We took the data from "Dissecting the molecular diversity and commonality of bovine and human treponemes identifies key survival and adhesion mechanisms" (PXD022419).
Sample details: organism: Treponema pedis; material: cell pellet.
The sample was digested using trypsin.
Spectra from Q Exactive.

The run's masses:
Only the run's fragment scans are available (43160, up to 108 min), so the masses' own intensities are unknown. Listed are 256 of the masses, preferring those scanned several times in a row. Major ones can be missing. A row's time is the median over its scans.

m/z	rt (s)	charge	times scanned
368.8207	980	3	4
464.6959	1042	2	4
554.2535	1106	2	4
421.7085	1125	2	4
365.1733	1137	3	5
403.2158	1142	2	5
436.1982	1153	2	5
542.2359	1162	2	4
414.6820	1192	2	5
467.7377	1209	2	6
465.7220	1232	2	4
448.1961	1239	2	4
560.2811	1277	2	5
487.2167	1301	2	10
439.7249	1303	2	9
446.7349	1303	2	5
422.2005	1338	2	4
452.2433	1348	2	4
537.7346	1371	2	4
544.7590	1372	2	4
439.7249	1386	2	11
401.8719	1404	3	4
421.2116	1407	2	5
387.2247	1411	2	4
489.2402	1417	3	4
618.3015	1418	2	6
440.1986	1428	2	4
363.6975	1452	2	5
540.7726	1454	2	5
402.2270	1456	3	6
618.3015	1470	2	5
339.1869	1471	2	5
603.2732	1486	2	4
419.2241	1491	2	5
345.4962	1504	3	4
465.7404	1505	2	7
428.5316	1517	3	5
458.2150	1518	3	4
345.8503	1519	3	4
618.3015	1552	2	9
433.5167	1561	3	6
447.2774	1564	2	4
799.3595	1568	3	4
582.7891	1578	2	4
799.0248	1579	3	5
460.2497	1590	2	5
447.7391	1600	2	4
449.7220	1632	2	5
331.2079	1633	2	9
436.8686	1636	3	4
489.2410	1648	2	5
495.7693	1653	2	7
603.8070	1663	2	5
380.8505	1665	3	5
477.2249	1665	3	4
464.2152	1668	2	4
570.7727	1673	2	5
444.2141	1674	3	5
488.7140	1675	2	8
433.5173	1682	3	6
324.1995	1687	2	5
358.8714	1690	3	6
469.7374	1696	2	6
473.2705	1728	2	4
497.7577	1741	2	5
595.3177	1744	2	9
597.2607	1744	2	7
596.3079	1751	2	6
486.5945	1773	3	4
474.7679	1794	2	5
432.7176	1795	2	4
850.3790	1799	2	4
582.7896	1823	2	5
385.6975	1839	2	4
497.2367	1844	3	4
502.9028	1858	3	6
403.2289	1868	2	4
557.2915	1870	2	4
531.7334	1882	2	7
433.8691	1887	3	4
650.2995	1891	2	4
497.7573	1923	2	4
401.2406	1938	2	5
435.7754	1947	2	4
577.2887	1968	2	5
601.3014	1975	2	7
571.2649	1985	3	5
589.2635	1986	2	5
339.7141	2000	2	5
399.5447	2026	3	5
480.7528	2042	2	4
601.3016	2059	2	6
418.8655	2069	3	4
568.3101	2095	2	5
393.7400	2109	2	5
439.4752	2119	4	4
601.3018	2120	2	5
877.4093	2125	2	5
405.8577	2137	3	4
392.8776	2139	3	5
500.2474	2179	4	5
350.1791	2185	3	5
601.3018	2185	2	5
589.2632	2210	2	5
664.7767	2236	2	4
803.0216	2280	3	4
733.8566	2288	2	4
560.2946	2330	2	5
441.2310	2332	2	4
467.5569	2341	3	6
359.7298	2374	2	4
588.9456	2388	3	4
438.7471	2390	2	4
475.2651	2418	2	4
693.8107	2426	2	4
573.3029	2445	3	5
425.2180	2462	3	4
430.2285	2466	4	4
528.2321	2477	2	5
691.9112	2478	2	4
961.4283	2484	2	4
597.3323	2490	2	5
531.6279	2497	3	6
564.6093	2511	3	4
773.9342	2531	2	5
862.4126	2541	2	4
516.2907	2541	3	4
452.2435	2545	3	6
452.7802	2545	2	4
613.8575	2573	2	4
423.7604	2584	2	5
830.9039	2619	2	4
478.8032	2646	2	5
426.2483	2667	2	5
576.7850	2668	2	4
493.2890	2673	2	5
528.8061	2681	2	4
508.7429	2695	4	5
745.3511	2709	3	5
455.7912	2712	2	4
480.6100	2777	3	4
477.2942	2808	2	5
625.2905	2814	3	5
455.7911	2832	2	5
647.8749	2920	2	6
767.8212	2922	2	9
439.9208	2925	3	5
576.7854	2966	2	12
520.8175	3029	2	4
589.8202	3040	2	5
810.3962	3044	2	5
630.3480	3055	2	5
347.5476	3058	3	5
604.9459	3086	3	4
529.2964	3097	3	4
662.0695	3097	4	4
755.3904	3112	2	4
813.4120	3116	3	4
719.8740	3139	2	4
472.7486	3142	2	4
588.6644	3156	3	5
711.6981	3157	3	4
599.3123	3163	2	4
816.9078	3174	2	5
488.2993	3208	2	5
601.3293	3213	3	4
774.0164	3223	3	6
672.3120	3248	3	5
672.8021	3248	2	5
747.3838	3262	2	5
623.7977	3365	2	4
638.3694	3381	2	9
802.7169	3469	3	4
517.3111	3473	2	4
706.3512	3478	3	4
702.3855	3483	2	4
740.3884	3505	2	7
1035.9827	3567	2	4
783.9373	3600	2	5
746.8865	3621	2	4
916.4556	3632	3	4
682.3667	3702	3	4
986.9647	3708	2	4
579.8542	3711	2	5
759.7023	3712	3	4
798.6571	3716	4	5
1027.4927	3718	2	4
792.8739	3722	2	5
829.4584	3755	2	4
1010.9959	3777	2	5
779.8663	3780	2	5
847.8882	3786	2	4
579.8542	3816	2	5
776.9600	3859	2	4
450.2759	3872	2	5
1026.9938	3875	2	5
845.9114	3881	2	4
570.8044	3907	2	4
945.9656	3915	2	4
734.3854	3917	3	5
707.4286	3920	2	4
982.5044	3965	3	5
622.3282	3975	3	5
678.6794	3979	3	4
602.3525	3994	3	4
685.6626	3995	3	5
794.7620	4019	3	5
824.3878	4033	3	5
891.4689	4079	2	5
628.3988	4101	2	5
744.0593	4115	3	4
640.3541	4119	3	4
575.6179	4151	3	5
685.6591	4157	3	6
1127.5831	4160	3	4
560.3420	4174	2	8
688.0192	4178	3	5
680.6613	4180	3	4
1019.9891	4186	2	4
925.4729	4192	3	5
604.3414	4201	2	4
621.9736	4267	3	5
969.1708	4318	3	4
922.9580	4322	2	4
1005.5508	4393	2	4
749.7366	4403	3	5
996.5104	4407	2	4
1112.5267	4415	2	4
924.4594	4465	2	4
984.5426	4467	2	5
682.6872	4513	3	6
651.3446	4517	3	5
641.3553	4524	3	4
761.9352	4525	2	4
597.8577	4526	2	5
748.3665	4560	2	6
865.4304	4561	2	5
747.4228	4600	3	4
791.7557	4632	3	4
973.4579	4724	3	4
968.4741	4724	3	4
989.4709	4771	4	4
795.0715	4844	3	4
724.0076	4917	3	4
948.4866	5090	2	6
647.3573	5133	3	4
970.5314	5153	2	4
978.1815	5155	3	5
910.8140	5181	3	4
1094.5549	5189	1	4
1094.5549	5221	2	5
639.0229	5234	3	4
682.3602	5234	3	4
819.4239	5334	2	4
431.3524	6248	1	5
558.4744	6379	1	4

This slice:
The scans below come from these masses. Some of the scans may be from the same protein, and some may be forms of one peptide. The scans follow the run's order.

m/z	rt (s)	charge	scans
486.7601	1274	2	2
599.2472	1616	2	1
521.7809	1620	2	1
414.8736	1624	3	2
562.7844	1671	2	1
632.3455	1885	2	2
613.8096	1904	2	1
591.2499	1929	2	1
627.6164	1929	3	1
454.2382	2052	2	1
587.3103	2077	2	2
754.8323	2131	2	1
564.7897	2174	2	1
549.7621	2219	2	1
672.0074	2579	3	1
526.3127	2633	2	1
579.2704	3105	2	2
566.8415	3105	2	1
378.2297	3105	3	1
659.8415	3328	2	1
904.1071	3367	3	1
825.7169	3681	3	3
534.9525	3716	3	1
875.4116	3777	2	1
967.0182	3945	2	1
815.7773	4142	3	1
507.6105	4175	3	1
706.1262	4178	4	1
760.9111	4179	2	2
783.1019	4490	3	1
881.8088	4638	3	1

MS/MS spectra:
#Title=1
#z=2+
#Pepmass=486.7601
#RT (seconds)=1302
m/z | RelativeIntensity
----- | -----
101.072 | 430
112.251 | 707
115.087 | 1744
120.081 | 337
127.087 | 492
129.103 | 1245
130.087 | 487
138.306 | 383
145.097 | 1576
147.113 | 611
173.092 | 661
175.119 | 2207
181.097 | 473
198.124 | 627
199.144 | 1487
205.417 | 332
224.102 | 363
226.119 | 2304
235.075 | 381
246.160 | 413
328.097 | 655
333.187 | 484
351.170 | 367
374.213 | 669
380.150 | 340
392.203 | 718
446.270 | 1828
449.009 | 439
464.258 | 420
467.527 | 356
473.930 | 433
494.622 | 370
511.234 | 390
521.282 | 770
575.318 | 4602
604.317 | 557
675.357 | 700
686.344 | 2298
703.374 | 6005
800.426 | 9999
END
Leading candidate: ATPQELSAR
Estimated confidence: firm, 99%
Protein: Flagellar protein FliL (fliL, S6A300, Treponema pedis)
Matched peaks: {"y1": 175.12, "y2": 246.16, "y3": 333.19, "y4": 446.27, "y5": 575.32, "y6": 703.37, "y7": 800.43, "b2": 173.09, "y6-NH3": 686.34, "y7-NH3²⁺": 392.20, "a2": 145.10, "int. PQ-CO": 198.12, "int. PQ": 226.12, "imm(Q)": 101.07}

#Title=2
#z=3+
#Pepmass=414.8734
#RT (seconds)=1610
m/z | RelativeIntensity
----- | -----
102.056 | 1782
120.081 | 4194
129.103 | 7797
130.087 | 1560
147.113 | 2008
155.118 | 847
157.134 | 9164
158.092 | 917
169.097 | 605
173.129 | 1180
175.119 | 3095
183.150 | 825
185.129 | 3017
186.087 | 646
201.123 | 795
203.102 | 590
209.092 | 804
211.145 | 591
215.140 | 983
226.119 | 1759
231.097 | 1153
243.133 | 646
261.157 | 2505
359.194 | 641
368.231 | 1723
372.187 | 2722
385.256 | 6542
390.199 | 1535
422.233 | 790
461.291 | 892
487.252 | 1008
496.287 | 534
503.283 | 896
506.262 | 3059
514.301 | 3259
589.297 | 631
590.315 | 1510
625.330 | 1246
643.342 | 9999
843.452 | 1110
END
Leading candidate: KTEFM[Oxidation]SLENK
Estimated confidence: firm, 99%
Protein: DUF4198 domain-containing protein (TPE_0382, S5ZY15, Treponema pedis)
Matched peaks: {"y1": 147.11, "y2": 261.16, "y3": 390.20, "y4": 503.28, "y5": 590.32, "b3": 359.19, "b4": 506.26, "y1-H2O": 129.10, "y1-NH3": 130.09, "y3-H2O": 372.19, "b5-CH4SO": 589.30, "imm(E)": 102.06, "imm(F)": 120.08}

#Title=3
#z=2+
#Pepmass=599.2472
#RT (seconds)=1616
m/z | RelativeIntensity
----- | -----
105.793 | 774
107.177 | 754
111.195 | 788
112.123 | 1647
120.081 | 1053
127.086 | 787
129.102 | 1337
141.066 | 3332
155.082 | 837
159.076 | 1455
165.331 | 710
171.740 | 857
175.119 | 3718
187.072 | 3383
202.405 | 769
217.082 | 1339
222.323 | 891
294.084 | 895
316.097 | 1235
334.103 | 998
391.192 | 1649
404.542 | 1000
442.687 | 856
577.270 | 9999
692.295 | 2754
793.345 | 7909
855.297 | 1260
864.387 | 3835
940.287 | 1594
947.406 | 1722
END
Leading candidate: GEM[Oxidation]ATDWSER
Estimated confidence: firm, 99%
Protein: DUF4198 domain-containing protein (TPE_0382, S5ZY15, Treponema pedis)
Matched peaks: {"y1": 175.12, "y3": 391.19, "y4": 577.27, "y5": 692.30, "y6": 793.35, "y7": 864.39, "b2": 187.07, "b3": 334.10, "b3-H2O": 316.10, "a2": 159.08, "int. TD": 217.08}

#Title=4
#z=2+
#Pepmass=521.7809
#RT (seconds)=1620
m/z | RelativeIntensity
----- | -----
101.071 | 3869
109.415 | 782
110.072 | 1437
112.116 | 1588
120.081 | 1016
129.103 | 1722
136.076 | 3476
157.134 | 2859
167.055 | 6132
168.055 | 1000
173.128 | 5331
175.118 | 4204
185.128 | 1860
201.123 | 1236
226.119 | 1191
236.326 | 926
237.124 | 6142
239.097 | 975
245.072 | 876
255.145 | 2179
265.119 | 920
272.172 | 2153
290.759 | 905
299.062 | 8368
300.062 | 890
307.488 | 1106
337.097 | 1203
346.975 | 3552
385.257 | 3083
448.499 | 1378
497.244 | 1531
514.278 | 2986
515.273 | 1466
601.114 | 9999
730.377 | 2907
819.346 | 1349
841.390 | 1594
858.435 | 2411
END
Leading candidate: LAQTEDIPR
Estimated confidence: firm, 99%
Protein: Acetyltransferase (TPE_1983, S5ZPB1, Treponema pedis)
Matched peaks: {"y1": 175.12, "y2": 272.17, "y3": 385.26, "y6": 730.38, "y7": 858.44, "b2": 185.13, "y2-NH3": 255.15, "a2": 157.13, "imm(Q)": 101.07}

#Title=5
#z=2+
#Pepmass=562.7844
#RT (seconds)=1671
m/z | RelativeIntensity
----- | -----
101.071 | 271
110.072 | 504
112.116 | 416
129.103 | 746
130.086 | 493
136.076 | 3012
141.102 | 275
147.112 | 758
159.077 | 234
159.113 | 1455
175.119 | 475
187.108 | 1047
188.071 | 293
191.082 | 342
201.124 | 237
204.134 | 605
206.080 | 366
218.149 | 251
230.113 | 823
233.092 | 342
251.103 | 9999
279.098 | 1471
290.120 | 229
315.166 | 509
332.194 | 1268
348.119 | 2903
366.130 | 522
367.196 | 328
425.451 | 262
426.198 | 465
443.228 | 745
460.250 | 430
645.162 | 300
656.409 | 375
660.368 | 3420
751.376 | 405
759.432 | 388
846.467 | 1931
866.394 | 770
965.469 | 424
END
Leading candidate: DYSVVTQNAK
Estimated confidence: firm, 99%
Protein: ribose-phosphate diphosphokinase (HMPREF9195_00890, A0AA87NSQ1, Treponema medium)
Matched peaks: {"y1": 147.11, "y2": 218.15, "y3": 332.19, "y4": 460.25, "y6": 660.37, "y7": 759.43, "y8": 846.47, "b2": 279.10, "b3": 366.13, "y1-H2O": 129.10, "y1-NH3": 130.09, "y2-NH3": 201.12, "y3-NH3": 315.17, "y4-NH3": 443.23, "b3-H2O": 348.12, "a2": 251.10, "int. SV-CO": 159.11, "int. SV": 187.11, "int. TQ": 230.11, "imm(Q)": 101.07, "imm(Y)": 136.08}

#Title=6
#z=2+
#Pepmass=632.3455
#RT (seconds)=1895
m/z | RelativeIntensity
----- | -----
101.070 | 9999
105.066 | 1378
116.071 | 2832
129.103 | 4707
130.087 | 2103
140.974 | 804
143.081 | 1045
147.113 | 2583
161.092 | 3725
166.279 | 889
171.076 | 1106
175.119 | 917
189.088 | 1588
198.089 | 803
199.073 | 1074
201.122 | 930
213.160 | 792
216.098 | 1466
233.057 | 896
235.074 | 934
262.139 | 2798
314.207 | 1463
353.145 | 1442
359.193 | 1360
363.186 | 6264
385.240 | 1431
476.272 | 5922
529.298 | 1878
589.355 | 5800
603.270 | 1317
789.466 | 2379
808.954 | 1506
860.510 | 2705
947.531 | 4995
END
Leading candidate: TSQSATVILTDK
Estimated confidence: firm, 99%
Protein: DUF4198 domain-containing protein (TPE_0382, S5ZY15, Treponema pedis)
Matched peaks: {"y1": 147.11, "y2": 262.14, "y3": 363.19, "y4": 476.27, "y5": 589.36, "y7": 789.47, "y8": 860.51, "y9": 947.53, "b2": 189.09, "y1-H2O": 129.10, "y1-NH3": 130.09, "y10-H2O²⁺": 529.30, "b2-H2O": 171.08, "a2": 161.09, "int. SQ-H2O": 198.09, "int. TV": 201.12, "int. VI": 213.16, "int. SQ": 216.10, "int. TVI": 314.21, "int. SATV": 359.19, "imm(Q)": 101.07}

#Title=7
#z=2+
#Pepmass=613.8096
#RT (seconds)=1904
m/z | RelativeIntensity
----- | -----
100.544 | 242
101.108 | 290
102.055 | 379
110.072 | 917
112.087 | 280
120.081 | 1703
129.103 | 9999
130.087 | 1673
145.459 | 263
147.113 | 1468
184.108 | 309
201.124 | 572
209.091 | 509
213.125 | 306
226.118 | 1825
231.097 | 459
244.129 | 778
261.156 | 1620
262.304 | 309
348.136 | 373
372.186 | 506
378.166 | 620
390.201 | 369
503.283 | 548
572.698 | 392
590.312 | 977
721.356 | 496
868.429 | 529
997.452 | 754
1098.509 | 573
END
Compared with scan 2, this peptide measures about 15.99 Da lighter. Shared peaks include scan 2's y1, y2, y3, y4 and y5.
Leading candidate: KTEFMSLENK
Estimated confidence: firm, 99%
Protein: DUF4198 domain-containing protein (TPE_0382, S5ZY15, Treponema pedis)
Matched peaks: {"y1": 147.11, "y2": 261.16, "y3": 390.20, "y4": 503.28, "y5": 590.31, "y6": 721.36, "y7": 868.43, "y8": 997.45, "y9": 1098.51, "y1-H2O": 129.10, "y1-NH3": 130.09, "y2-NH3": 244.13, "y3-H2O": 372.19, "b2-NH3": 213.13, "a1": 101.11, "int. SL": 201.12, "int. TE": 231.10, "int. TEF": 378.17, "imm(E)": 102.06, "imm(F)": 120.08}

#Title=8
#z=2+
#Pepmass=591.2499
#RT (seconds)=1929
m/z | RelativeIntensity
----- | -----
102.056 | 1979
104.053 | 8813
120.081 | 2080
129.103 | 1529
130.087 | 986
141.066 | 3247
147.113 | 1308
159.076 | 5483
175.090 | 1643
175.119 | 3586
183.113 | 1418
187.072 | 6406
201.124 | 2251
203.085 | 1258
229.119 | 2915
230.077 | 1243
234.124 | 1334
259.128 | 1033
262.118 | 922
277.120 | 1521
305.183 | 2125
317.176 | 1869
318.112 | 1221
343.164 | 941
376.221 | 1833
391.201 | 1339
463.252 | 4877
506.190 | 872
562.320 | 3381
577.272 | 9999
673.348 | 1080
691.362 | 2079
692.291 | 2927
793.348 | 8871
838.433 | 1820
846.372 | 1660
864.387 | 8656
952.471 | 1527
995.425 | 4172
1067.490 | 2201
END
Against scan 3, the neutral mass is about 15.99 Da lighter. The peaks in common include scan 3's b2, y1, y4, y6 and y7. Moved by the same mass: that scan's b3 to 318.11.
Leading candidate: GEMATDWSER
Estimated confidence: firm, 99%
Protein: DUF4198 domain-containing protein (TPE_0382, S5ZY15, Treponema pedis)
Matched peaks: {"y1": 175.12, "y4": 577.27, "y6": 793.35, "y7": 864.39, "y8": 995.43, "b2": 187.07, "b3": 318.11, "y7-H2O": 846.37, "a2": 159.08, "int. MA-CO": 175.09, "int. MA": 203.09, "imm(E)": 102.06, "imm(M)": 104.05}
Probable co-eluting peptide: IDNFEVSAGTK [z=2] - y1 147.11, b2 229.12, y3 305.18, b3 343.16, y4 376.22, y5 463.25, y6 562.32, y7 691.36, y8 838.43, y9 952.47

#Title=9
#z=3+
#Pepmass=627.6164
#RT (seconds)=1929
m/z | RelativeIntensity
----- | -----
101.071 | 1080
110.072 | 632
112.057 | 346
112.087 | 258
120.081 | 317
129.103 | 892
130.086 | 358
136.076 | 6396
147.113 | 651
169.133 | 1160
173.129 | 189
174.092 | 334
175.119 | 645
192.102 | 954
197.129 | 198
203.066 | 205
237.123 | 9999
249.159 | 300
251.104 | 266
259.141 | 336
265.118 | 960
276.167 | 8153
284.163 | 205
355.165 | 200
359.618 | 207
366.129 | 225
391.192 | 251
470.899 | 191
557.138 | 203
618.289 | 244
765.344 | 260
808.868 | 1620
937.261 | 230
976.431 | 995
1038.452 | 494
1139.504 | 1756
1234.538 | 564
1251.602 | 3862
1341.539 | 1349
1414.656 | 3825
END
Leading candidate: TYSDYPVSEEYRDTR
Estimated confidence: firm, 99%
Protein: Flagellar protein FliL (fliL, S6A300, Treponema pedis)
Matched peaks: {"y1": 175.12, "y2": 276.17, "y3": 391.19, "y10": 1251.60, "y11": 1414.66, "y12²⁺": 765.34, "y13²⁺": 808.87, "b2": 265.12, "y2-NH3": 259.14, "y8-NH3": 1038.45, "a2": 237.12, "int. PV-CO": 169.13, "int. PV": 197.13, "int. SD": 203.07, "int. YS": 251.10, "int. YSD": 366.13, "imm(R-NH3)": 112.09, "imm(Y)": 136.08}

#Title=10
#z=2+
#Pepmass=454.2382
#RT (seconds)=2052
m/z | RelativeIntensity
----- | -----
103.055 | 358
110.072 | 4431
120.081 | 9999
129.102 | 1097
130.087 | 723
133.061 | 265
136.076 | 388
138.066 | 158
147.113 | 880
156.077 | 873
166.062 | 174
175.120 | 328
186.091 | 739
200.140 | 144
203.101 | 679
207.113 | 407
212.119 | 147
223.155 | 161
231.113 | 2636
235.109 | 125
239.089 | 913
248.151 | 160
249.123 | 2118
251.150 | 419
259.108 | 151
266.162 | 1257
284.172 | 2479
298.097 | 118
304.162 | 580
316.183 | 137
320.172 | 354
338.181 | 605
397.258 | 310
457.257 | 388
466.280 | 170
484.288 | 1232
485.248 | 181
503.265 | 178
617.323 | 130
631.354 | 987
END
Leading candidate: EFFSIHK
Estimated confidence: firm, 99%
Protein: DUF4198 domain-containing protein (TPE_0382, S5ZY15, Treponema pedis)
Matched peaks: {"y1": 147.11, "y2": 284.17, "y3": 397.26, "y4": 484.29, "y5": 631.35, "y5²⁺": 316.18, "y1-H2O": 129.10, "y1-NH3": 130.09, "y2-H2O": 266.16, "y4-H2O": 466.28, "b2-H2O": 259.11, "a2": 249.12, "int. FS-CO": 207.11, "int. IH-CO": 223.16, "int. FS": 235.11, "int. IH": 251.15, "int. SIH-H2O": 320.17, "int. SIH": 338.18, "int. FSIH": 485.25, "imm(H)": 110.07, "imm(F)": 120.08}

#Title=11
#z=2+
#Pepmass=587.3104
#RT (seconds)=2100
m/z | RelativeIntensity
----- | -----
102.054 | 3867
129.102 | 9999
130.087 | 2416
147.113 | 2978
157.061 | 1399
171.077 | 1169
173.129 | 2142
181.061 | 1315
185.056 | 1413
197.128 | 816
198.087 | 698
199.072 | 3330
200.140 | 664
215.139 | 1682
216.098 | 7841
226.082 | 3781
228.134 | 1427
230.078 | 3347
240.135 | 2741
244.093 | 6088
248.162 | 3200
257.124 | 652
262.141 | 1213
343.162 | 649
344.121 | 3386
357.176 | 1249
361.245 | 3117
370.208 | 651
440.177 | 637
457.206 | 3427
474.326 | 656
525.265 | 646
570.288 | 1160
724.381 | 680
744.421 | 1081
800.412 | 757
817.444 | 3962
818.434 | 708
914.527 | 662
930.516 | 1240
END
Leading candidate: NEINDNILTK
Estimated confidence: firm, 99%
Protein: Flagellar protein FliL (fliL, S6A300, Treponema pedis)
Matched peaks: {"y1": 147.11, "y2": 248.16, "y3": 361.25, "y4": 474.33, "y7": 817.44, "y8": 930.52, "b2": 244.09, "b3": 357.18, "y1-H2O": 129.10, "y1-NH3": 130.09, "y7-NH3": 800.41, "b2-H2O": 226.08, "a2": 216.10, "int. LT-H2O": 197.13, "int. IN-CO": 200.14, "int. LT": 215.14, "int. IN": 228.13, "int. ND": 230.08, "int. IND": 343.16, "int. NDN": 344.12, "int. INDN": 457.21, "imm(E)": 102.05}

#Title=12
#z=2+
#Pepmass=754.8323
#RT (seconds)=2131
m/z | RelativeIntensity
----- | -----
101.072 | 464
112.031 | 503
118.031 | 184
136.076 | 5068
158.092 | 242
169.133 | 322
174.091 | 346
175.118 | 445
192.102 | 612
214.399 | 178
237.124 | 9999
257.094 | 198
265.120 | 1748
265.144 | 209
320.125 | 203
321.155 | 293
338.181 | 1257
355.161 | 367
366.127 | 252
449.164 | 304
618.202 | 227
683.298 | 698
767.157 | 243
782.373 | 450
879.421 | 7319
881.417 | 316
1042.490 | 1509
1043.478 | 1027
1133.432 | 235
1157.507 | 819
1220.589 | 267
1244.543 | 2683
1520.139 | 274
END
Against scan 9, the neutral mass is about 372.18 Da lighter. Shared peaks include scan 9's b2 and y1. Shifted by that mass: scan 9's y10 to 879.42 (y7 here), y11 to 1042.49 (y8 here).
Leading candidate: TYSDYPVSEEYR
Estimated confidence: firm, 99%
Protein: Flagellar protein FliL (fliL, S6A300, Treponema pedis)
Matched peaks: {"y1": 175.12, "y2": 338.18, "y5": 683.30, "y6": 782.37, "y7": 879.42, "y8": 1042.49, "y9": 1157.51, "y10": 1244.54, "b2": 265.12, "y1-NH3": 158.09, "y2-NH3": 321.16, "b4-H2O": 449.16, "a2": 237.12, "int. YSD": 366.13, "imm(Y)": 136.08}

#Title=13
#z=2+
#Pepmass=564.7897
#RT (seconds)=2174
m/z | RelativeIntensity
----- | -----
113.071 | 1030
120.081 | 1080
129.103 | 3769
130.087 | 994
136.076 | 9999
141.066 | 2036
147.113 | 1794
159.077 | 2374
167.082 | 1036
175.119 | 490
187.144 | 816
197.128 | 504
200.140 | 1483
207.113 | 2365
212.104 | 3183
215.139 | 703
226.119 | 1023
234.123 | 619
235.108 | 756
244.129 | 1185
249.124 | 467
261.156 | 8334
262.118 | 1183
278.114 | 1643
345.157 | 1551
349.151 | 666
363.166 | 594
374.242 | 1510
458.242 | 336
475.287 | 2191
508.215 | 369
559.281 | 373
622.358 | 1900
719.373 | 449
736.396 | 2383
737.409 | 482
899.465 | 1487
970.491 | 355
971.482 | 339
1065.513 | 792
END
Leading candidate: ASAYNFTLNK
Estimated confidence: firm, 99%
Protein: DUF4198 domain-containing protein (TPE_0382, S5ZY15, Treponema pedis)
Matched peaks: {"y1": 147.11, "y2": 261.16, "y3": 374.24, "y4": 475.29, "y5": 622.36, "y6": 736.40, "y7": 899.47, "y8": 970.49, "b2": 159.08, "y1-H2O": 129.10, "y1-NH3": 130.09, "y2-NH3": 244.13, "y6-NH3": 719.37, "b2-H2O": 141.07, "b3-H2O": 212.10, "int. TL-CO": 187.14, "int. TL-H2O": 197.13, "int. AY-CO": 207.11, "int. TL": 215.14, "int. NF-CO": 234.12, "int. AY": 235.11, "int. FT": 249.12, "int. NF": 262.12, "int. YN": 278.11, "int. NFT-H2O": 345.16, "int. AYN": 349.15, "int. NFT": 363.17, "imm(F)": 120.08, "imm(Y)": 136.08}

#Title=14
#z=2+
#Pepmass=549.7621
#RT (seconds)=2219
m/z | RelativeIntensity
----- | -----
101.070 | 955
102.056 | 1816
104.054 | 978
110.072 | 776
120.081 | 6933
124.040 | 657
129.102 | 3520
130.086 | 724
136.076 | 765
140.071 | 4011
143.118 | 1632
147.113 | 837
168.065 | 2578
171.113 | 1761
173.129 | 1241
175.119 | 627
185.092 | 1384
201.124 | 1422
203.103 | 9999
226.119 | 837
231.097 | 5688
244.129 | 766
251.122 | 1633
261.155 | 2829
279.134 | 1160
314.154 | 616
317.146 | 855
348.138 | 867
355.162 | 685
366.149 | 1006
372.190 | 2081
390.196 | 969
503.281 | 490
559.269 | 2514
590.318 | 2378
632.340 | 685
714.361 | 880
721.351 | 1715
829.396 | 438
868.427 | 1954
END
Compared with scan 7, the neutral mass is about 128.10 Da lighter. The peaks in common include scan 7's y1, y2, y3, y4, y5, y6 and y7.
Leading candidate: TEFMSLENK
Estimated confidence: firm, 99%
Protein: DUF4198 domain-containing protein (TPE_0382, S5ZY15, Treponema pedis)
Matched peaks: {"y1": 147.11, "y2": 261.16, "y3": 390.20, "y4": 503.28, "y5": 590.32, "y6": 721.35, "y7": 868.43, "b2": 231.10, "y1-H2O": 129.10, "y1-NH3": 130.09, "y2-NH3": 244.13, "y3-H2O": 372.19, "a2": 203.10, "int. SL-CO": 173.13, "int. SL": 201.12, "int. FMS-H2O": 348.14, "int. FMS": 366.15, "imm(E)": 102.06, "imm(M)": 104.05, "imm(F)": 120.08}

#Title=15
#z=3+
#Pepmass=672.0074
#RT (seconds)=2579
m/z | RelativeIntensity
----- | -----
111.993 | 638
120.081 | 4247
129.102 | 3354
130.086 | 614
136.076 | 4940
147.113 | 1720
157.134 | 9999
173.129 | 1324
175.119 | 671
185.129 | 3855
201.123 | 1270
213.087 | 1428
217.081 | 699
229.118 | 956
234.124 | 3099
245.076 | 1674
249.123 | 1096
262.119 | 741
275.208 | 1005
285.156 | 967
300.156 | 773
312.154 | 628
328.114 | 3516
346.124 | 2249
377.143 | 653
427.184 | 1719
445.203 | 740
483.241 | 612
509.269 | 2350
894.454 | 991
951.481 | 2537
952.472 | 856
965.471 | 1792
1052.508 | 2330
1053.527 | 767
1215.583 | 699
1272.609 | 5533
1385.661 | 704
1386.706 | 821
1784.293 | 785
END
Leading candidate: ALDETVLGYTGPTEEYKK
Estimated confidence: firm, 99%
Protein: cysteine-S-conjugate beta-lyase (TPE_1090, S6A3I5, Treponema pedis)
Matched peaks: {"y1": 147.11, "y2": 275.21, "y7": 894.45, "y8": 951.48, "y10": 1215.58, "y11": 1272.61, "b2": 185.13, "b3": 300.16, "y1-H2O": 129.10, "y1-NH3": 130.09, "a2": 157.13, "int. TV-CO": 173.13, "int. TV": 201.12, "int. DE-CO": 217.08, "int. LD": 229.12, "int. DE": 245.08, "int. DET-H2O": 328.11, "int. DET": 346.12, "imm(Y)": 136.08}

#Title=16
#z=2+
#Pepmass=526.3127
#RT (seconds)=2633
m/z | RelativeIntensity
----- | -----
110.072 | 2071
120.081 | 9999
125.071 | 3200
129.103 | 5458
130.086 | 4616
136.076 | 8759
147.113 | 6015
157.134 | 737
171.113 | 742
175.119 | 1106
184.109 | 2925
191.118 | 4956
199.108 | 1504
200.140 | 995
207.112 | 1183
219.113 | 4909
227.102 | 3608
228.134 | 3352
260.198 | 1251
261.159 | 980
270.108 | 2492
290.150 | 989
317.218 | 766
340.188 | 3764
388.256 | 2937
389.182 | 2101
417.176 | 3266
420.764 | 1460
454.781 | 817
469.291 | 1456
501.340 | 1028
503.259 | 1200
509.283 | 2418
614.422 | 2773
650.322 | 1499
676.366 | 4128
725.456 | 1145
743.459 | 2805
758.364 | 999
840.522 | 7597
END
Leading candidate: NPPELIAGLK
Estimated confidence: firm, 99%
Protein: cysteine-S-conjugate beta-lyase (TPE_1090, S6A3I5, Treponema pedis)
Matched peaks: {"y1": 147.11, "y2": 260.20, "y3": 317.22, "y4": 388.26, "y5": 501.34, "y6": 614.42, "y8": 840.52, "y8²⁺": 420.76, "y9²⁺": 469.29, "y1-H2O": 129.10, "y1-NH3": 130.09, "y7-H2O": 725.46, "a2": 184.11, "int. PEL": 340.19}

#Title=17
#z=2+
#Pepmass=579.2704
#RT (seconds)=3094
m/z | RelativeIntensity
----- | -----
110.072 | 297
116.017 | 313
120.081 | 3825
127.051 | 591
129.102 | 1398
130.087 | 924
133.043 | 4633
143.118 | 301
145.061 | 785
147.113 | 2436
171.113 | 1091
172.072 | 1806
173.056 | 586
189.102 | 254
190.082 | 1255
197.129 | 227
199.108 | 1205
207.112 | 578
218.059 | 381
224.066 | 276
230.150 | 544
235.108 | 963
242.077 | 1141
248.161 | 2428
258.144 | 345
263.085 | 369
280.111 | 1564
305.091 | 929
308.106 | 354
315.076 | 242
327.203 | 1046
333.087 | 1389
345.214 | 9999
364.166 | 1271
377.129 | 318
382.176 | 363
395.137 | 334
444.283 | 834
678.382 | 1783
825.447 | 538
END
Leading candidate: N[Deamidated]GC[Carbamidomethyl]FSFVPTK
Estimated confidence: firm, 98%
Protein: DUF4198 domain-containing protein (TPE_0382, S5ZY15, Treponema pedis)
Matched peaks: {"y1": 147.11, "y2": 248.16, "y3": 345.21, "y4": 444.28, "y6": 678.38, "y7": 825.45, "b2": 173.06, "b3": 333.09, "y1-H2O": 129.10, "y1-NH3": 130.09, "y2-H2O": 230.15, "y3-H2O": 327.20, "b3-H2O": 315.08, "a2": 145.06, "a3": 305.09, "int. PT-CO": 171.11, "int. VP": 197.13, "int. PT": 199.11, "int. FS-CO": 207.11, "int. GC[Carbamidomethyl]": 218.06, "int. FS": 235.11, "int. C[Carbamidomethyl]F-CO": 280.11, "int. C[Carbamidomethyl]F": 308.11, "int. FSF-H2O": 364.17, "int. C[Carbamidomethyl]FS-H2O": 377.13, "int. FSF": 382.18, "int. C[Carbamidomethyl]FS": 395.14, "imm(F)": 120.08, "imm(C(cam))": 133.04}

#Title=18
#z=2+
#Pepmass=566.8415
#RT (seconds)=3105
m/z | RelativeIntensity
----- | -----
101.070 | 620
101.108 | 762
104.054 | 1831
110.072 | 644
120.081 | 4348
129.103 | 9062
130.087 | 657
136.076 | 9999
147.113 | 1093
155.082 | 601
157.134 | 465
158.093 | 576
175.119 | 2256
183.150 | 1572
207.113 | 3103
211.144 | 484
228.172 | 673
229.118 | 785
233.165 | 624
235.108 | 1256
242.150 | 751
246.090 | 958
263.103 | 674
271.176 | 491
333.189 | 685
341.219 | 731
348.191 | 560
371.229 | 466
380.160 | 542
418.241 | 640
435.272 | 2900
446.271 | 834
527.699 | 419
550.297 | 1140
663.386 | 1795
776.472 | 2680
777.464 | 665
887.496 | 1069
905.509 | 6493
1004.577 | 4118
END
Leading candidate: KVEIIDFLR
Estimated confidence: firm, 99%
Protein: Flagellar protein FliL (fliL, S6A300, Treponema pedis)
Matched peaks: {"y1": 175.12, "y3": 435.27, "y4": 550.30, "y5": 663.39, "y6": 776.47, "y7": 905.51, "y8": 1004.58, "b2": 228.17, "y1-NH3": 158.09, "y2-NH3": 271.18, "y3-NH3": 418.24, "y7-H2O": 887.50, "b2-NH3": 211.14, "a1": 101.11, "int. VE": 229.12, "int. DF-CO": 235.11, "int. DF": 263.10, "imm(F)": 120.08}

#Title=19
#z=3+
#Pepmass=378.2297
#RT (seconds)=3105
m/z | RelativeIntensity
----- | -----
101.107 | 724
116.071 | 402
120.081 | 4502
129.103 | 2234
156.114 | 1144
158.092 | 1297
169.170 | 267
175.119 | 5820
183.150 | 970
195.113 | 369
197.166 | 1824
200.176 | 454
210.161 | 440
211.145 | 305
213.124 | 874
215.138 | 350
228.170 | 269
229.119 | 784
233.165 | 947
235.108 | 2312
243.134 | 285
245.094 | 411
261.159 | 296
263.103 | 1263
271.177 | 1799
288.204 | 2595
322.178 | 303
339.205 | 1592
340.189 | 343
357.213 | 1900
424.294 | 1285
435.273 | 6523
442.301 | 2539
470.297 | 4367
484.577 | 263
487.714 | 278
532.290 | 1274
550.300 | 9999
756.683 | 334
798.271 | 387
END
Same neutral mass as scan 18, at another charge and at about the same time. The peaks in common include scan 18's b2, y1, y3 and y4.
Leading candidate: KVEIIDFLR
Estimated confidence: firm, 99%
Protein: Flagellar protein FliL (fliL, S6A300, Treponema pedis)
Matched peaks: {"y1": 175.12, "y2": 288.20, "y3": 435.27, "y4": 550.30, "b2": 228.17, "b3": 357.21, "b4": 470.30, "y1-NH3": 158.09, "y2-NH3": 271.18, "y4-H2O": 532.29, "b2-H2O": 210.16, "b2-NH3": 211.15, "b3-H2O": 339.21, "b3-NH3": 340.19, "a1": 101.11, "a2": 200.18, "a4": 442.30, "int. EI-CO": 215.14, "int. VE": 229.12, "int. FL-CO": 233.17, "int. DF-CO": 235.11, "int. EI": 243.13, "int. FL": 261.16, "int. DF": 263.10, "imm(F)": 120.08}

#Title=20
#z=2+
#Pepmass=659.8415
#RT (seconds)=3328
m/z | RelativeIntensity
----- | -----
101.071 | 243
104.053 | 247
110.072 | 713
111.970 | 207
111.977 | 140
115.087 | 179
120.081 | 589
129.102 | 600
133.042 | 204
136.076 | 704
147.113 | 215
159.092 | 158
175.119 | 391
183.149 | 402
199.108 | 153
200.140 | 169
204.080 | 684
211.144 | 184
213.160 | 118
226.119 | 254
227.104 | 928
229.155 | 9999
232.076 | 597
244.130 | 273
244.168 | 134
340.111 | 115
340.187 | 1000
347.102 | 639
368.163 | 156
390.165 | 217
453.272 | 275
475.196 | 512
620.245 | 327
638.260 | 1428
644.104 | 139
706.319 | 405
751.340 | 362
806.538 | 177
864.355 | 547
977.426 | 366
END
Leading candidate: C[Carbamidomethyl]ADKYPEILPL
Estimated confidence: firm, 99%
Protein: DUF4198 domain-containing protein (TPE_0382, S5ZY15, Treponema pedis)
Matched peaks: {"y2": 229.16, "b2": 232.08, "b3": 347.10, "b4": 475.20, "b5": 638.26, "b6²⁺": 368.16, "b7": 864.36, "y2-H2O": 211.14, "b5-H2O": 620.25, "a1": 133.04, "a2": 204.08, "int. PE-CO": 199.11, "int. PE": 227.10, "int. DK": 244.13, "int. PEI": 340.19, "int. YPE": 390.17, "int. PEIL": 453.27, "imm(Y)": 136.08}

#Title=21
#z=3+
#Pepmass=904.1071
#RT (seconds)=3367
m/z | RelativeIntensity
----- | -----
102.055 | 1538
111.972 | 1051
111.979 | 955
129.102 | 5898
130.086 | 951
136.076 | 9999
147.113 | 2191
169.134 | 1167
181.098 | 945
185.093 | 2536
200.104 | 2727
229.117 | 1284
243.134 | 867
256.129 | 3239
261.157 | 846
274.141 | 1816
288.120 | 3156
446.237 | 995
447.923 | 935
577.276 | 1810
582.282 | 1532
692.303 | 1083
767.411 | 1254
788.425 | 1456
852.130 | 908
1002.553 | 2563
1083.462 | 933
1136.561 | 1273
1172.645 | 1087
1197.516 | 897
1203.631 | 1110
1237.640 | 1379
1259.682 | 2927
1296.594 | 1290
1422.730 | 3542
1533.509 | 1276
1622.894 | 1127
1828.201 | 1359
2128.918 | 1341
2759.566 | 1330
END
Leading candidate: GKPVANAEIEVEYLNYDIDMNANK
Estimated confidence: good, 90%
Protein: DUF4198 domain-containing protein (TPE_0382, S5ZY15, Treponema pedis)
Matched peaks: {"y1": 147.11, "y2": 261.16, "y4": 446.24, "y5": 577.28, "y6": 692.30, "y9": 1083.46, "y10": 1197.52, "b8": 767.41, "b12": 1237.64, "y1-H2O": 129.10, "y1-NH3": 130.09, "imm(E)": 102.06, "imm(Y)": 136.08}

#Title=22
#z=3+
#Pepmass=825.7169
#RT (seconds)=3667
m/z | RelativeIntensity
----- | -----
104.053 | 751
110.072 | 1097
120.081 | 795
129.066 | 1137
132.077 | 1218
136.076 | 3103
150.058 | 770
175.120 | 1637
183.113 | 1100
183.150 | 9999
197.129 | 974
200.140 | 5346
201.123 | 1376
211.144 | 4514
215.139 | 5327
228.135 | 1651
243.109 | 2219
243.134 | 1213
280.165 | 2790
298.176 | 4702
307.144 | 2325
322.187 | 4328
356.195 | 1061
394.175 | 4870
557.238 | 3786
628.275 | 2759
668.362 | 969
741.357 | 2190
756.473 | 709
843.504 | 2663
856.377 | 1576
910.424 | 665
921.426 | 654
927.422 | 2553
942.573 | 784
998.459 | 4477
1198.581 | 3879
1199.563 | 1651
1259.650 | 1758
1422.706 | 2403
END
Leading candidate: HFQMIYTPSSMLEEGTSVDFR
Estimated confidence: tentative, 50%
Protein: DUF4198 domain-containing protein (TPE_0382, S5ZY15, Treponema pedis), if the peptide is right
Matched peaks: {"y1": 175.12, "y2": 322.19, "y8": 910.42, "b7": 921.43, "imm(M)": 104.05, "imm(H)": 110.07, "imm(F)": 120.08, "imm(Y)": 136.08}

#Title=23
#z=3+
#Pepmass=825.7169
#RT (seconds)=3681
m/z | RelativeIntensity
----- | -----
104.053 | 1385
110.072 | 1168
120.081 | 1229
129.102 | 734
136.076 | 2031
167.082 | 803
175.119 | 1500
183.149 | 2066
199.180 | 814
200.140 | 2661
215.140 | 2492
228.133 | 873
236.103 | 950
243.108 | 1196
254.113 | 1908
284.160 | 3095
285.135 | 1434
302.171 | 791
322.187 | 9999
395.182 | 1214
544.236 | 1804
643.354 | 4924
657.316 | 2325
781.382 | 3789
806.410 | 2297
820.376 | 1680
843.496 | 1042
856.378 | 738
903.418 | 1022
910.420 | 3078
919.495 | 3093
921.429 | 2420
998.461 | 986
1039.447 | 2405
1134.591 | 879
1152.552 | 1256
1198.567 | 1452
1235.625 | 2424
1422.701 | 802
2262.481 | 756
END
Leading candidate: HFQMIYTPSSMLEEGTSVDFR
Estimated confidence: firm, 99%
Protein: DUF4198 domain-containing protein (TPE_0382, S5ZY15, Treponema pedis)
Matched peaks: {"y1": 175.12, "y2": 322.19, "y7": 781.38, "y8": 910.42, "y10": 1152.55, "b2": 285.14, "b4": 544.24, "b5": 657.32, "b6": 820.38, "b7": 921.43, "b3-H2O": 395.18, "b7-H2O": 903.42, "imm(M)": 104.05, "imm(H)": 110.07, "imm(F)": 120.08, "imm(Y)": 136.08}

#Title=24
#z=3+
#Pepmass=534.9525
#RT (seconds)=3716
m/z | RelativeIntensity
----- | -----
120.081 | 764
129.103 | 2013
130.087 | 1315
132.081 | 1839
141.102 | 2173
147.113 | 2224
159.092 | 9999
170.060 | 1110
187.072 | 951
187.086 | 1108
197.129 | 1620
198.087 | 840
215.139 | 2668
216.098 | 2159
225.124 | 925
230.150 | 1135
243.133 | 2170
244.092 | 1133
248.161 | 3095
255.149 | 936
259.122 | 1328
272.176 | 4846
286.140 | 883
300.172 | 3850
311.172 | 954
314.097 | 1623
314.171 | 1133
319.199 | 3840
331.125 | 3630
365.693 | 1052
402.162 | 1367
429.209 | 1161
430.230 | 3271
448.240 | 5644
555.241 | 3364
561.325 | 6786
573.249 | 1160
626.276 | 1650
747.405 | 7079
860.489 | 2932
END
Leading candidate: ELSQDAVLWIEATK
Estimated confidence: firm, 99%
Protein: DUF4198 domain-containing protein (TPE_0382, S5ZY15, Treponema pedis)
Matched peaks: {"y1": 147.11, "y2": 248.16, "y3": 319.20, "y4": 448.24, "y5": 561.33, "y6": 747.41, "y7": 860.49, "b2": 243.13, "b5": 573.25, "y1-H2O": 129.10, "y1-NH3": 130.09, "y2-H2O": 230.15, "y4-H2O": 430.23, "y6-NH3²⁺": 365.69, "b2-H2O": 225.12, "b5-H2O": 555.24, "b6-H2O": 626.28, "a2": 215.14, "int. DA": 187.07, "int. SQ-H2O": 198.09, "int. SQ": 216.10, "int. QD": 244.09, "int. LW-CO": 272.18, "int. DAV": 286.14, "int. LW": 300.17, "int. IEA": 314.17, "int. SQD": 331.13, "int. SQDA": 402.16, "imm(W)": 159.09}

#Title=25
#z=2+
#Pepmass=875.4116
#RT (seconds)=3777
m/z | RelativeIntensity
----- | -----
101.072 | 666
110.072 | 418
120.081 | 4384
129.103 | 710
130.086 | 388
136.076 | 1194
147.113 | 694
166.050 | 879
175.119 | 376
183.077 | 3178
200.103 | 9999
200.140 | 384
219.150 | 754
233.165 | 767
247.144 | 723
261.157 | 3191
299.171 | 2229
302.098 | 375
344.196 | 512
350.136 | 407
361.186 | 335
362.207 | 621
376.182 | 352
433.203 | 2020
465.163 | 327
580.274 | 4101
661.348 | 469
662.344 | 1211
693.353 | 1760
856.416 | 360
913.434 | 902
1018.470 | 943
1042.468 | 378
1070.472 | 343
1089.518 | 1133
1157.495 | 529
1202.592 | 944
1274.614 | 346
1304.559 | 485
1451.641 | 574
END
Leading candidate: AQVFFN[Deamidated]EGYIFGDGGK
Estimated confidence: firm, 99%
Protein: cysteine-S-conjugate beta-lyase (TPE_1090, S6A3I5, Treponema pedis)
Matched peaks: {"y1": 147.11, "y3": 261.16, "y4": 376.18, "y5": 433.20, "y6": 580.27, "y7": 693.35, "y8": 856.42, "y9": 913.43, "y10": 1042.47, "y11": 1157.50, "y12": 1304.56, "y13": 1451.64, "b2": 200.10, "b3": 299.17, "y1-H2O": 129.10, "y1-NH3": 130.09, "b2-NH3": 183.08, "int. VF-CO": 219.15, "int. VF": 247.14, "int. N[Deamidated]EG": 302.10, "int. EGY": 350.14, "int. N[Deamidated]EGY": 465.16, "imm(Q)": 101.07, "imm(F)": 120.08, "imm(Y)": 136.08}

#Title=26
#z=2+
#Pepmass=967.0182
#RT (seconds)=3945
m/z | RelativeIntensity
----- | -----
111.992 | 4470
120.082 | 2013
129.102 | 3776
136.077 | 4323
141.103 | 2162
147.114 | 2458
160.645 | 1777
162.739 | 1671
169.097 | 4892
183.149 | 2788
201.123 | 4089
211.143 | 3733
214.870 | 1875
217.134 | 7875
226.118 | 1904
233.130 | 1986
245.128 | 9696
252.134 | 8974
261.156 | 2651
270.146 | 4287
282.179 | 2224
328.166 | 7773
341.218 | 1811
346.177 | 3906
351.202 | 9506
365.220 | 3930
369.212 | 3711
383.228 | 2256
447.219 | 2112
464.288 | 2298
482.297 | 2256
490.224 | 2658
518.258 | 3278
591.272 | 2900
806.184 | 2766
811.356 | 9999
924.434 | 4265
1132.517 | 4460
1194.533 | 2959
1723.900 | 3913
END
Leading candidate: IPATVITEIALGYTNNDK
Estimated confidence: firm, 99%
Protein: Flagellar protein FliL (fliL, S6A300, Treponema pedis)
Matched peaks: {"y1": 147.11, "y4": 490.22, "y5": 591.27, "y7": 811.36, "y8": 924.43, "b2": 211.14, "b3": 282.18, "b4": 383.23, "b5": 482.30, "y1-H2O": 129.10, "b4-H2O": 365.22, "b5-H2O": 464.29, "a2": 183.15, "int. PAT-H2O": 252.13, "int. PAT": 270.15, "int. PATV": 369.21, "imm(Y)": 136.08}

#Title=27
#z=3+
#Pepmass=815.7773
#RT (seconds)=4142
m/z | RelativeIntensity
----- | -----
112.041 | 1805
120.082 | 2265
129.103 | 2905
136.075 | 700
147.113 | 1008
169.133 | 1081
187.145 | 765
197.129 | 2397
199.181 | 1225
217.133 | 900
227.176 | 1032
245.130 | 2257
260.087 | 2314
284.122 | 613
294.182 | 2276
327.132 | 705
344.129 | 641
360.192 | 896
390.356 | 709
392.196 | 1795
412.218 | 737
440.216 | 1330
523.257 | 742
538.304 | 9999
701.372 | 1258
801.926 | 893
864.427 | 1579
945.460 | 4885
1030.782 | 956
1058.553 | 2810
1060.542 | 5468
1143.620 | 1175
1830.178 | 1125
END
Leading candidate: EFTKPGEGVIIITPVYYPFFK
Estimated confidence: good, 90%
Protein: cysteine-S-conjugate beta-lyase (TPE_1090, S6A3I5, Treponema pedis)
Matched peaks: {"y1": 147.11, "y2": 294.18, "y4": 538.30, "y5": 701.37, "y6": 864.43, "y8": 1060.54, "b9": 945.46, "b10": 1058.55, "y1-H2O": 129.10, "int. PV-CO": 169.13, "int. PV": 197.13, "int. II-CO": 199.18, "int. PF-CO": 217.13, "int. II": 227.18, "int. PF": 245.13, "int. PGE": 284.12, "int. YY": 327.13, "int. PVY": 360.19, "int. PFF": 392.20, "int. KPGE": 412.22, "int. PGEGV": 440.22, "int. PVYY": 523.26, "imm(F)": 120.08, "imm(Y)": 136.08}

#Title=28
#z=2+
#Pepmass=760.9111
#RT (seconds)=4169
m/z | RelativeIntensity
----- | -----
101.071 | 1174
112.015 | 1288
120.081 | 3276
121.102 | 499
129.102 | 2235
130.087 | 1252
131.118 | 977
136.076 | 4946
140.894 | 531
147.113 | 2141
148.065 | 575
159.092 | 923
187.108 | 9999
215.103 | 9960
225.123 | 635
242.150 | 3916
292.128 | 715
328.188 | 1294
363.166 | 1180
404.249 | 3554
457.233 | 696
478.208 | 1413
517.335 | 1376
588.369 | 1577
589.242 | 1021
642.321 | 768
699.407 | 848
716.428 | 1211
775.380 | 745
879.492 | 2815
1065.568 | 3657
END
Leading candidate: DVLQWYQAIGSIK
Estimated confidence: firm, 99%
Protein: Flagellar protein FliL (fliL, S6A300, Treponema pedis)
Matched peaks: {"y1": 147.11, "y4": 404.25, "y5": 517.34, "y6": 588.37, "y7": 716.43, "y8": 879.49, "y9": 1065.57, "b2": 215.10, "b3": 328.19, "b5": 642.32, "y1-H2O": 129.10, "y1-NH3": 130.09, "y7-NH3": 699.41, "a2": 187.11, "int. LQ": 242.15, "int. YQ": 292.13, "int. YQA": 363.17, "int. QWY": 478.21, "imm(Q)": 101.07, "imm(Y)": 136.08, "imm(W)": 159.09}

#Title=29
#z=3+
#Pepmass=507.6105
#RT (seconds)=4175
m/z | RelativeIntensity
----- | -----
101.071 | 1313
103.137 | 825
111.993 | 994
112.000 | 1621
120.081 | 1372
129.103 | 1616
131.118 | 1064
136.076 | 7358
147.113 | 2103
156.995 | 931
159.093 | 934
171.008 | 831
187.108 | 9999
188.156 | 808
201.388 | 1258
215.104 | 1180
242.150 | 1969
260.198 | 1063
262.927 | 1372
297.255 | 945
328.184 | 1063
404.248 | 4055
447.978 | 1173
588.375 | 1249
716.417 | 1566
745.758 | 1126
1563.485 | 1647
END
The same neutral mass as scan 28, in a different charge state and at about the same time. Recurring here: scan 28's b2, b3, y1, y4, y6 and y7.
Leading candidate: DVLQWYQAIGSIK
Estimated confidence: firm, 99%
Protein: Flagellar protein FliL (fliL, S6A300, Treponema pedis)
Matched peaks: {"y1": 147.11, "y2": 260.20, "y4": 404.25, "y6": 588.38, "y7": 716.42, "b2": 215.10, "b3": 328.18, "y1-H2O": 129.10, "a2": 187.11, "int. LQ": 242.15, "imm(Q)": 101.07, "imm(Y)": 136.08, "imm(W)": 159.09}

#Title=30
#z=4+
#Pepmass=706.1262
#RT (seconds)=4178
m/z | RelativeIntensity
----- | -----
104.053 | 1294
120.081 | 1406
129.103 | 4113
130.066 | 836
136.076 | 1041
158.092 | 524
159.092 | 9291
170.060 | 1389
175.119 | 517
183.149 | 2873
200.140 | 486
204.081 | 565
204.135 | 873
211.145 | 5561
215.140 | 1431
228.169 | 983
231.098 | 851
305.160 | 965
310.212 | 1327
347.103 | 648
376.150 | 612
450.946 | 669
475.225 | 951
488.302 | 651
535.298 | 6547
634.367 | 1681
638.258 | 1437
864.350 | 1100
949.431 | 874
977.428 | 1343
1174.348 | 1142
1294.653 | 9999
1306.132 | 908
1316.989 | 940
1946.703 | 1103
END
Relative to scan 20, this peptide measures about 1502.81 Da heavier. Shared peaks include scan 20's b3, b5 and b7.
Leading candidate: C[Carbamidomethyl]ADKYPEILPLVKPYDVWVGGVFR
Estimated confidence: good, 90%
Protein: DUF4198 domain-containing protein (TPE_0382, S5ZY15, Treponema pedis)
Matched peaks: {"y1": 175.12, "y5": 535.30, "y6": 634.37, "y11": 1294.65, "b3": 347.10, "b5": 638.26, "b7": 864.35, "b8": 977.43, "y1-NH3": 158.09, "y2-NH3": 305.16, "a2": 204.08, "int. LP-CO": 183.15, "int. LP": 211.15, "int. VK": 228.17, "int. PLV": 310.21, "int. PYD": 376.15, "imm(F)": 120.08, "imm(Y)": 136.08, "imm(W)": 159.09}

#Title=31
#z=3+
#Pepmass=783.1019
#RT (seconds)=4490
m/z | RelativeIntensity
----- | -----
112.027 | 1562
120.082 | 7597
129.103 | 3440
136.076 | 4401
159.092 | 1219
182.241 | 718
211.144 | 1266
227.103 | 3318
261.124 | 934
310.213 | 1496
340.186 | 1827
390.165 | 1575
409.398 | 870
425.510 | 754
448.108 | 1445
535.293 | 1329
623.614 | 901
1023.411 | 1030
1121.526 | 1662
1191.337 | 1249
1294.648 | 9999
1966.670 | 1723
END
Relative to scan 30, this peptide measures about 474.19 Da lighter. Recurring here: scan 30's y5 and y11. Shifted by that mass: scan 30's b7 to 390.17 (b3 here).
Leading candidate: YPEILPLVKPYDVWVGGVFR
Estimated confidence: tentative, 60%
Protein: DUF4198 domain-containing protein (TPE_0382, S5ZY15, Treponema pedis), if the peptide is right
Matched peaks: {"y5": 535.29, "y11": 1294.65, "b2": 261.12, "b3": 390.17, "int. LP": 211.14, "int. PE": 227.10, "int. PLV": 310.21, "int. PEI": 340.19, "imm(F)": 120.08, "imm(Y)": 136.08, "imm(W)": 159.09}

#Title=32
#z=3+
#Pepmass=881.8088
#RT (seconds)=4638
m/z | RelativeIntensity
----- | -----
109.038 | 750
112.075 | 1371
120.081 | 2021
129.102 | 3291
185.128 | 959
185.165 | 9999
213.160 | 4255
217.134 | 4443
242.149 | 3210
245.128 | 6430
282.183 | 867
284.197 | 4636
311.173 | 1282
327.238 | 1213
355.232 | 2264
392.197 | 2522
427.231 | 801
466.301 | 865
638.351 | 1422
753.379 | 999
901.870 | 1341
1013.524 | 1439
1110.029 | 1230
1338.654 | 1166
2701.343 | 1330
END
Leading candidate: VIAAVSLPFFTGDAIQLFDEAYKK
Estimated confidence: good, 90%
Protein: ribose-phosphate diphosphokinase (HMPREF9195_00890, A0AA87NSQ1, Treponema medium)
Matched peaks: {"y5": 638.35, "y6": 753.38, "y8": 1013.52, "b2": 213.16, "b3": 284.20, "b4": 355.23, "y1-H2O": 129.10, "a2": 185.17, "a4": 327.24, "int. IA": 185.13, "int. PF-CO": 217.13, "int. IQ": 242.15, "int. PF": 245.13, "int. PFF": 392.20, "imm(F)": 120.08}

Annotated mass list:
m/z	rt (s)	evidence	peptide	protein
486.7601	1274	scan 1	ATPQELSAR	fliL
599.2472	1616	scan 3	GEM[Oxidation]ATDWSER	DUF4198 domain-containing protein (S5ZY15)
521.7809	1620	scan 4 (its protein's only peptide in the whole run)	LAQTEDIPR	Acetyltransferase (S5ZPB1) (rests on one peptide)
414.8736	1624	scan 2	KTEFM[Oxidation]SLENK	DUF4198 domain-containing protein (S5ZY15)
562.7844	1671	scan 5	DYSVVTQNAK	ribose-phosphate diphosphokinase (A0AA87NSQ1)
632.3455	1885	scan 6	TSQSATVILTDK	DUF4198 domain-containing protein (S5ZY15)
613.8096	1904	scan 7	KTEFMSLENK	DUF4198 domain-containing protein (S5ZY15)
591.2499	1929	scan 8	GEMATDWSER	DUF4198 domain-containing protein (S5ZY15)
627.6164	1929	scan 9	TYSDYPVSEEYRDTR	fliL
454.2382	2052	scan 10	EFFSIHK	DUF4198 domain-containing protein (S5ZY15)
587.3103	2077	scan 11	NEINDNILTK	fliL
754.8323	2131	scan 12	TYSDYPVSEEYR	fliL
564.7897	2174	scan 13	ASAYNFTLNK	DUF4198 domain-containing protein (S5ZY15)
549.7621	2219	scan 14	TEFMSLENK	DUF4198 domain-containing protein (S5ZY15)
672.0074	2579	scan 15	ALDETVLGYTGPTEEYKK	cysteine-S-conjugate beta-lyase (S6A3I5)
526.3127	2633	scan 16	NPPELIAGLK	cysteine-S-conjugate beta-lyase (S6A3I5)
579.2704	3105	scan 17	N[Deamidated]GC[Carbamidomethyl]FSFVPTK	DUF4198 domain-containing protein (S5ZY15)
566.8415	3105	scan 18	KVEIIDFLR	fliL
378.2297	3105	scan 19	KVEIIDFLR	fliL
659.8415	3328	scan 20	C[Carbamidomethyl]ADKYPEILPL	DUF4198 domain-containing protein (S5ZY15)
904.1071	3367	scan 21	GKPVANAEIEVEYLNYDIDMNANK	DUF4198 domain-containing protein (S5ZY15)
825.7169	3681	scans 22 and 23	HFQMIYTPSSMLEEGTSVDFR	DUF4198 domain-containing protein (S5ZY15)
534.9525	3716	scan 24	ELSQDAVLWIEATK	DUF4198 domain-containing protein (S5ZY15)
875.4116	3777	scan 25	AQVFFN[Deamidated]EGYIFGDGGK	cysteine-S-conjugate beta-lyase (S6A3I5)
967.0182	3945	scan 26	IPATVITEIALGYTNNDK	fliL
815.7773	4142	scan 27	EFTKPGEGVIIITPVYYPFFK	cysteine-S-conjugate beta-lyase (S6A3I5)
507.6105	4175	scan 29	DVLQWYQAIGSIK	fliL
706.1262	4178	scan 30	C[Carbamidomethyl]ADKYPEILPLVKPYDVWVGGVFR	DUF4198 domain-containing protein (S5ZY15)
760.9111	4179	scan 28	DVLQWYQAIGSIK	fliL
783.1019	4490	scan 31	YPEILPLVKPYDVWVGGVFR (uncertain)	DUF4198 domain-containing protein (S5ZY15), if the peptide is right
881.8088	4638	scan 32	VIAAVSLPFFTGDAIQLFDEAYKK	ribose-phosphate diphosphokinase (A0AA87NSQ1)

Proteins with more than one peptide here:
- Scans 1, 9, 11, 12, 18, 19, 26, 28 and 29: 7 peptides of Flagellar protein FliL (fliL, S6A300, Treponema pedis). These scans cover residues 65-92, 99-134 and 157-166 of its 182 residues.
- Scans 2, 3, 6, 7, 8, 10, 13, 14, 17, 20, 21, 23, 24 and 30: 12 peptides of DUF4198 domain-containing protein (TPE_0382, S5ZY15, Treponema pedis). These scans cover residues 21-41, 69-75, 87-106, 145-178, 186-209, 216-237 and 258-271 of its 273 residues. Scans 22 and 31 may belong here too.
- Scans 5 and 32: 2 peptides of ribose-phosphate diphosphokinase (HMPREF9195_00890, A0AA87NSQ1, Treponema medium). These scans cover residues 272-281 and 327-350 of its 425 residues.
- Scans 15, 16, 25 and 27: 4 peptides of cysteine-S-conjugate beta-lyase (TPE_1090, S6A3I5, Treponema pedis). These scans cover residues 78-87, 89-106, 141-161 and 383-398 of its 425 residues.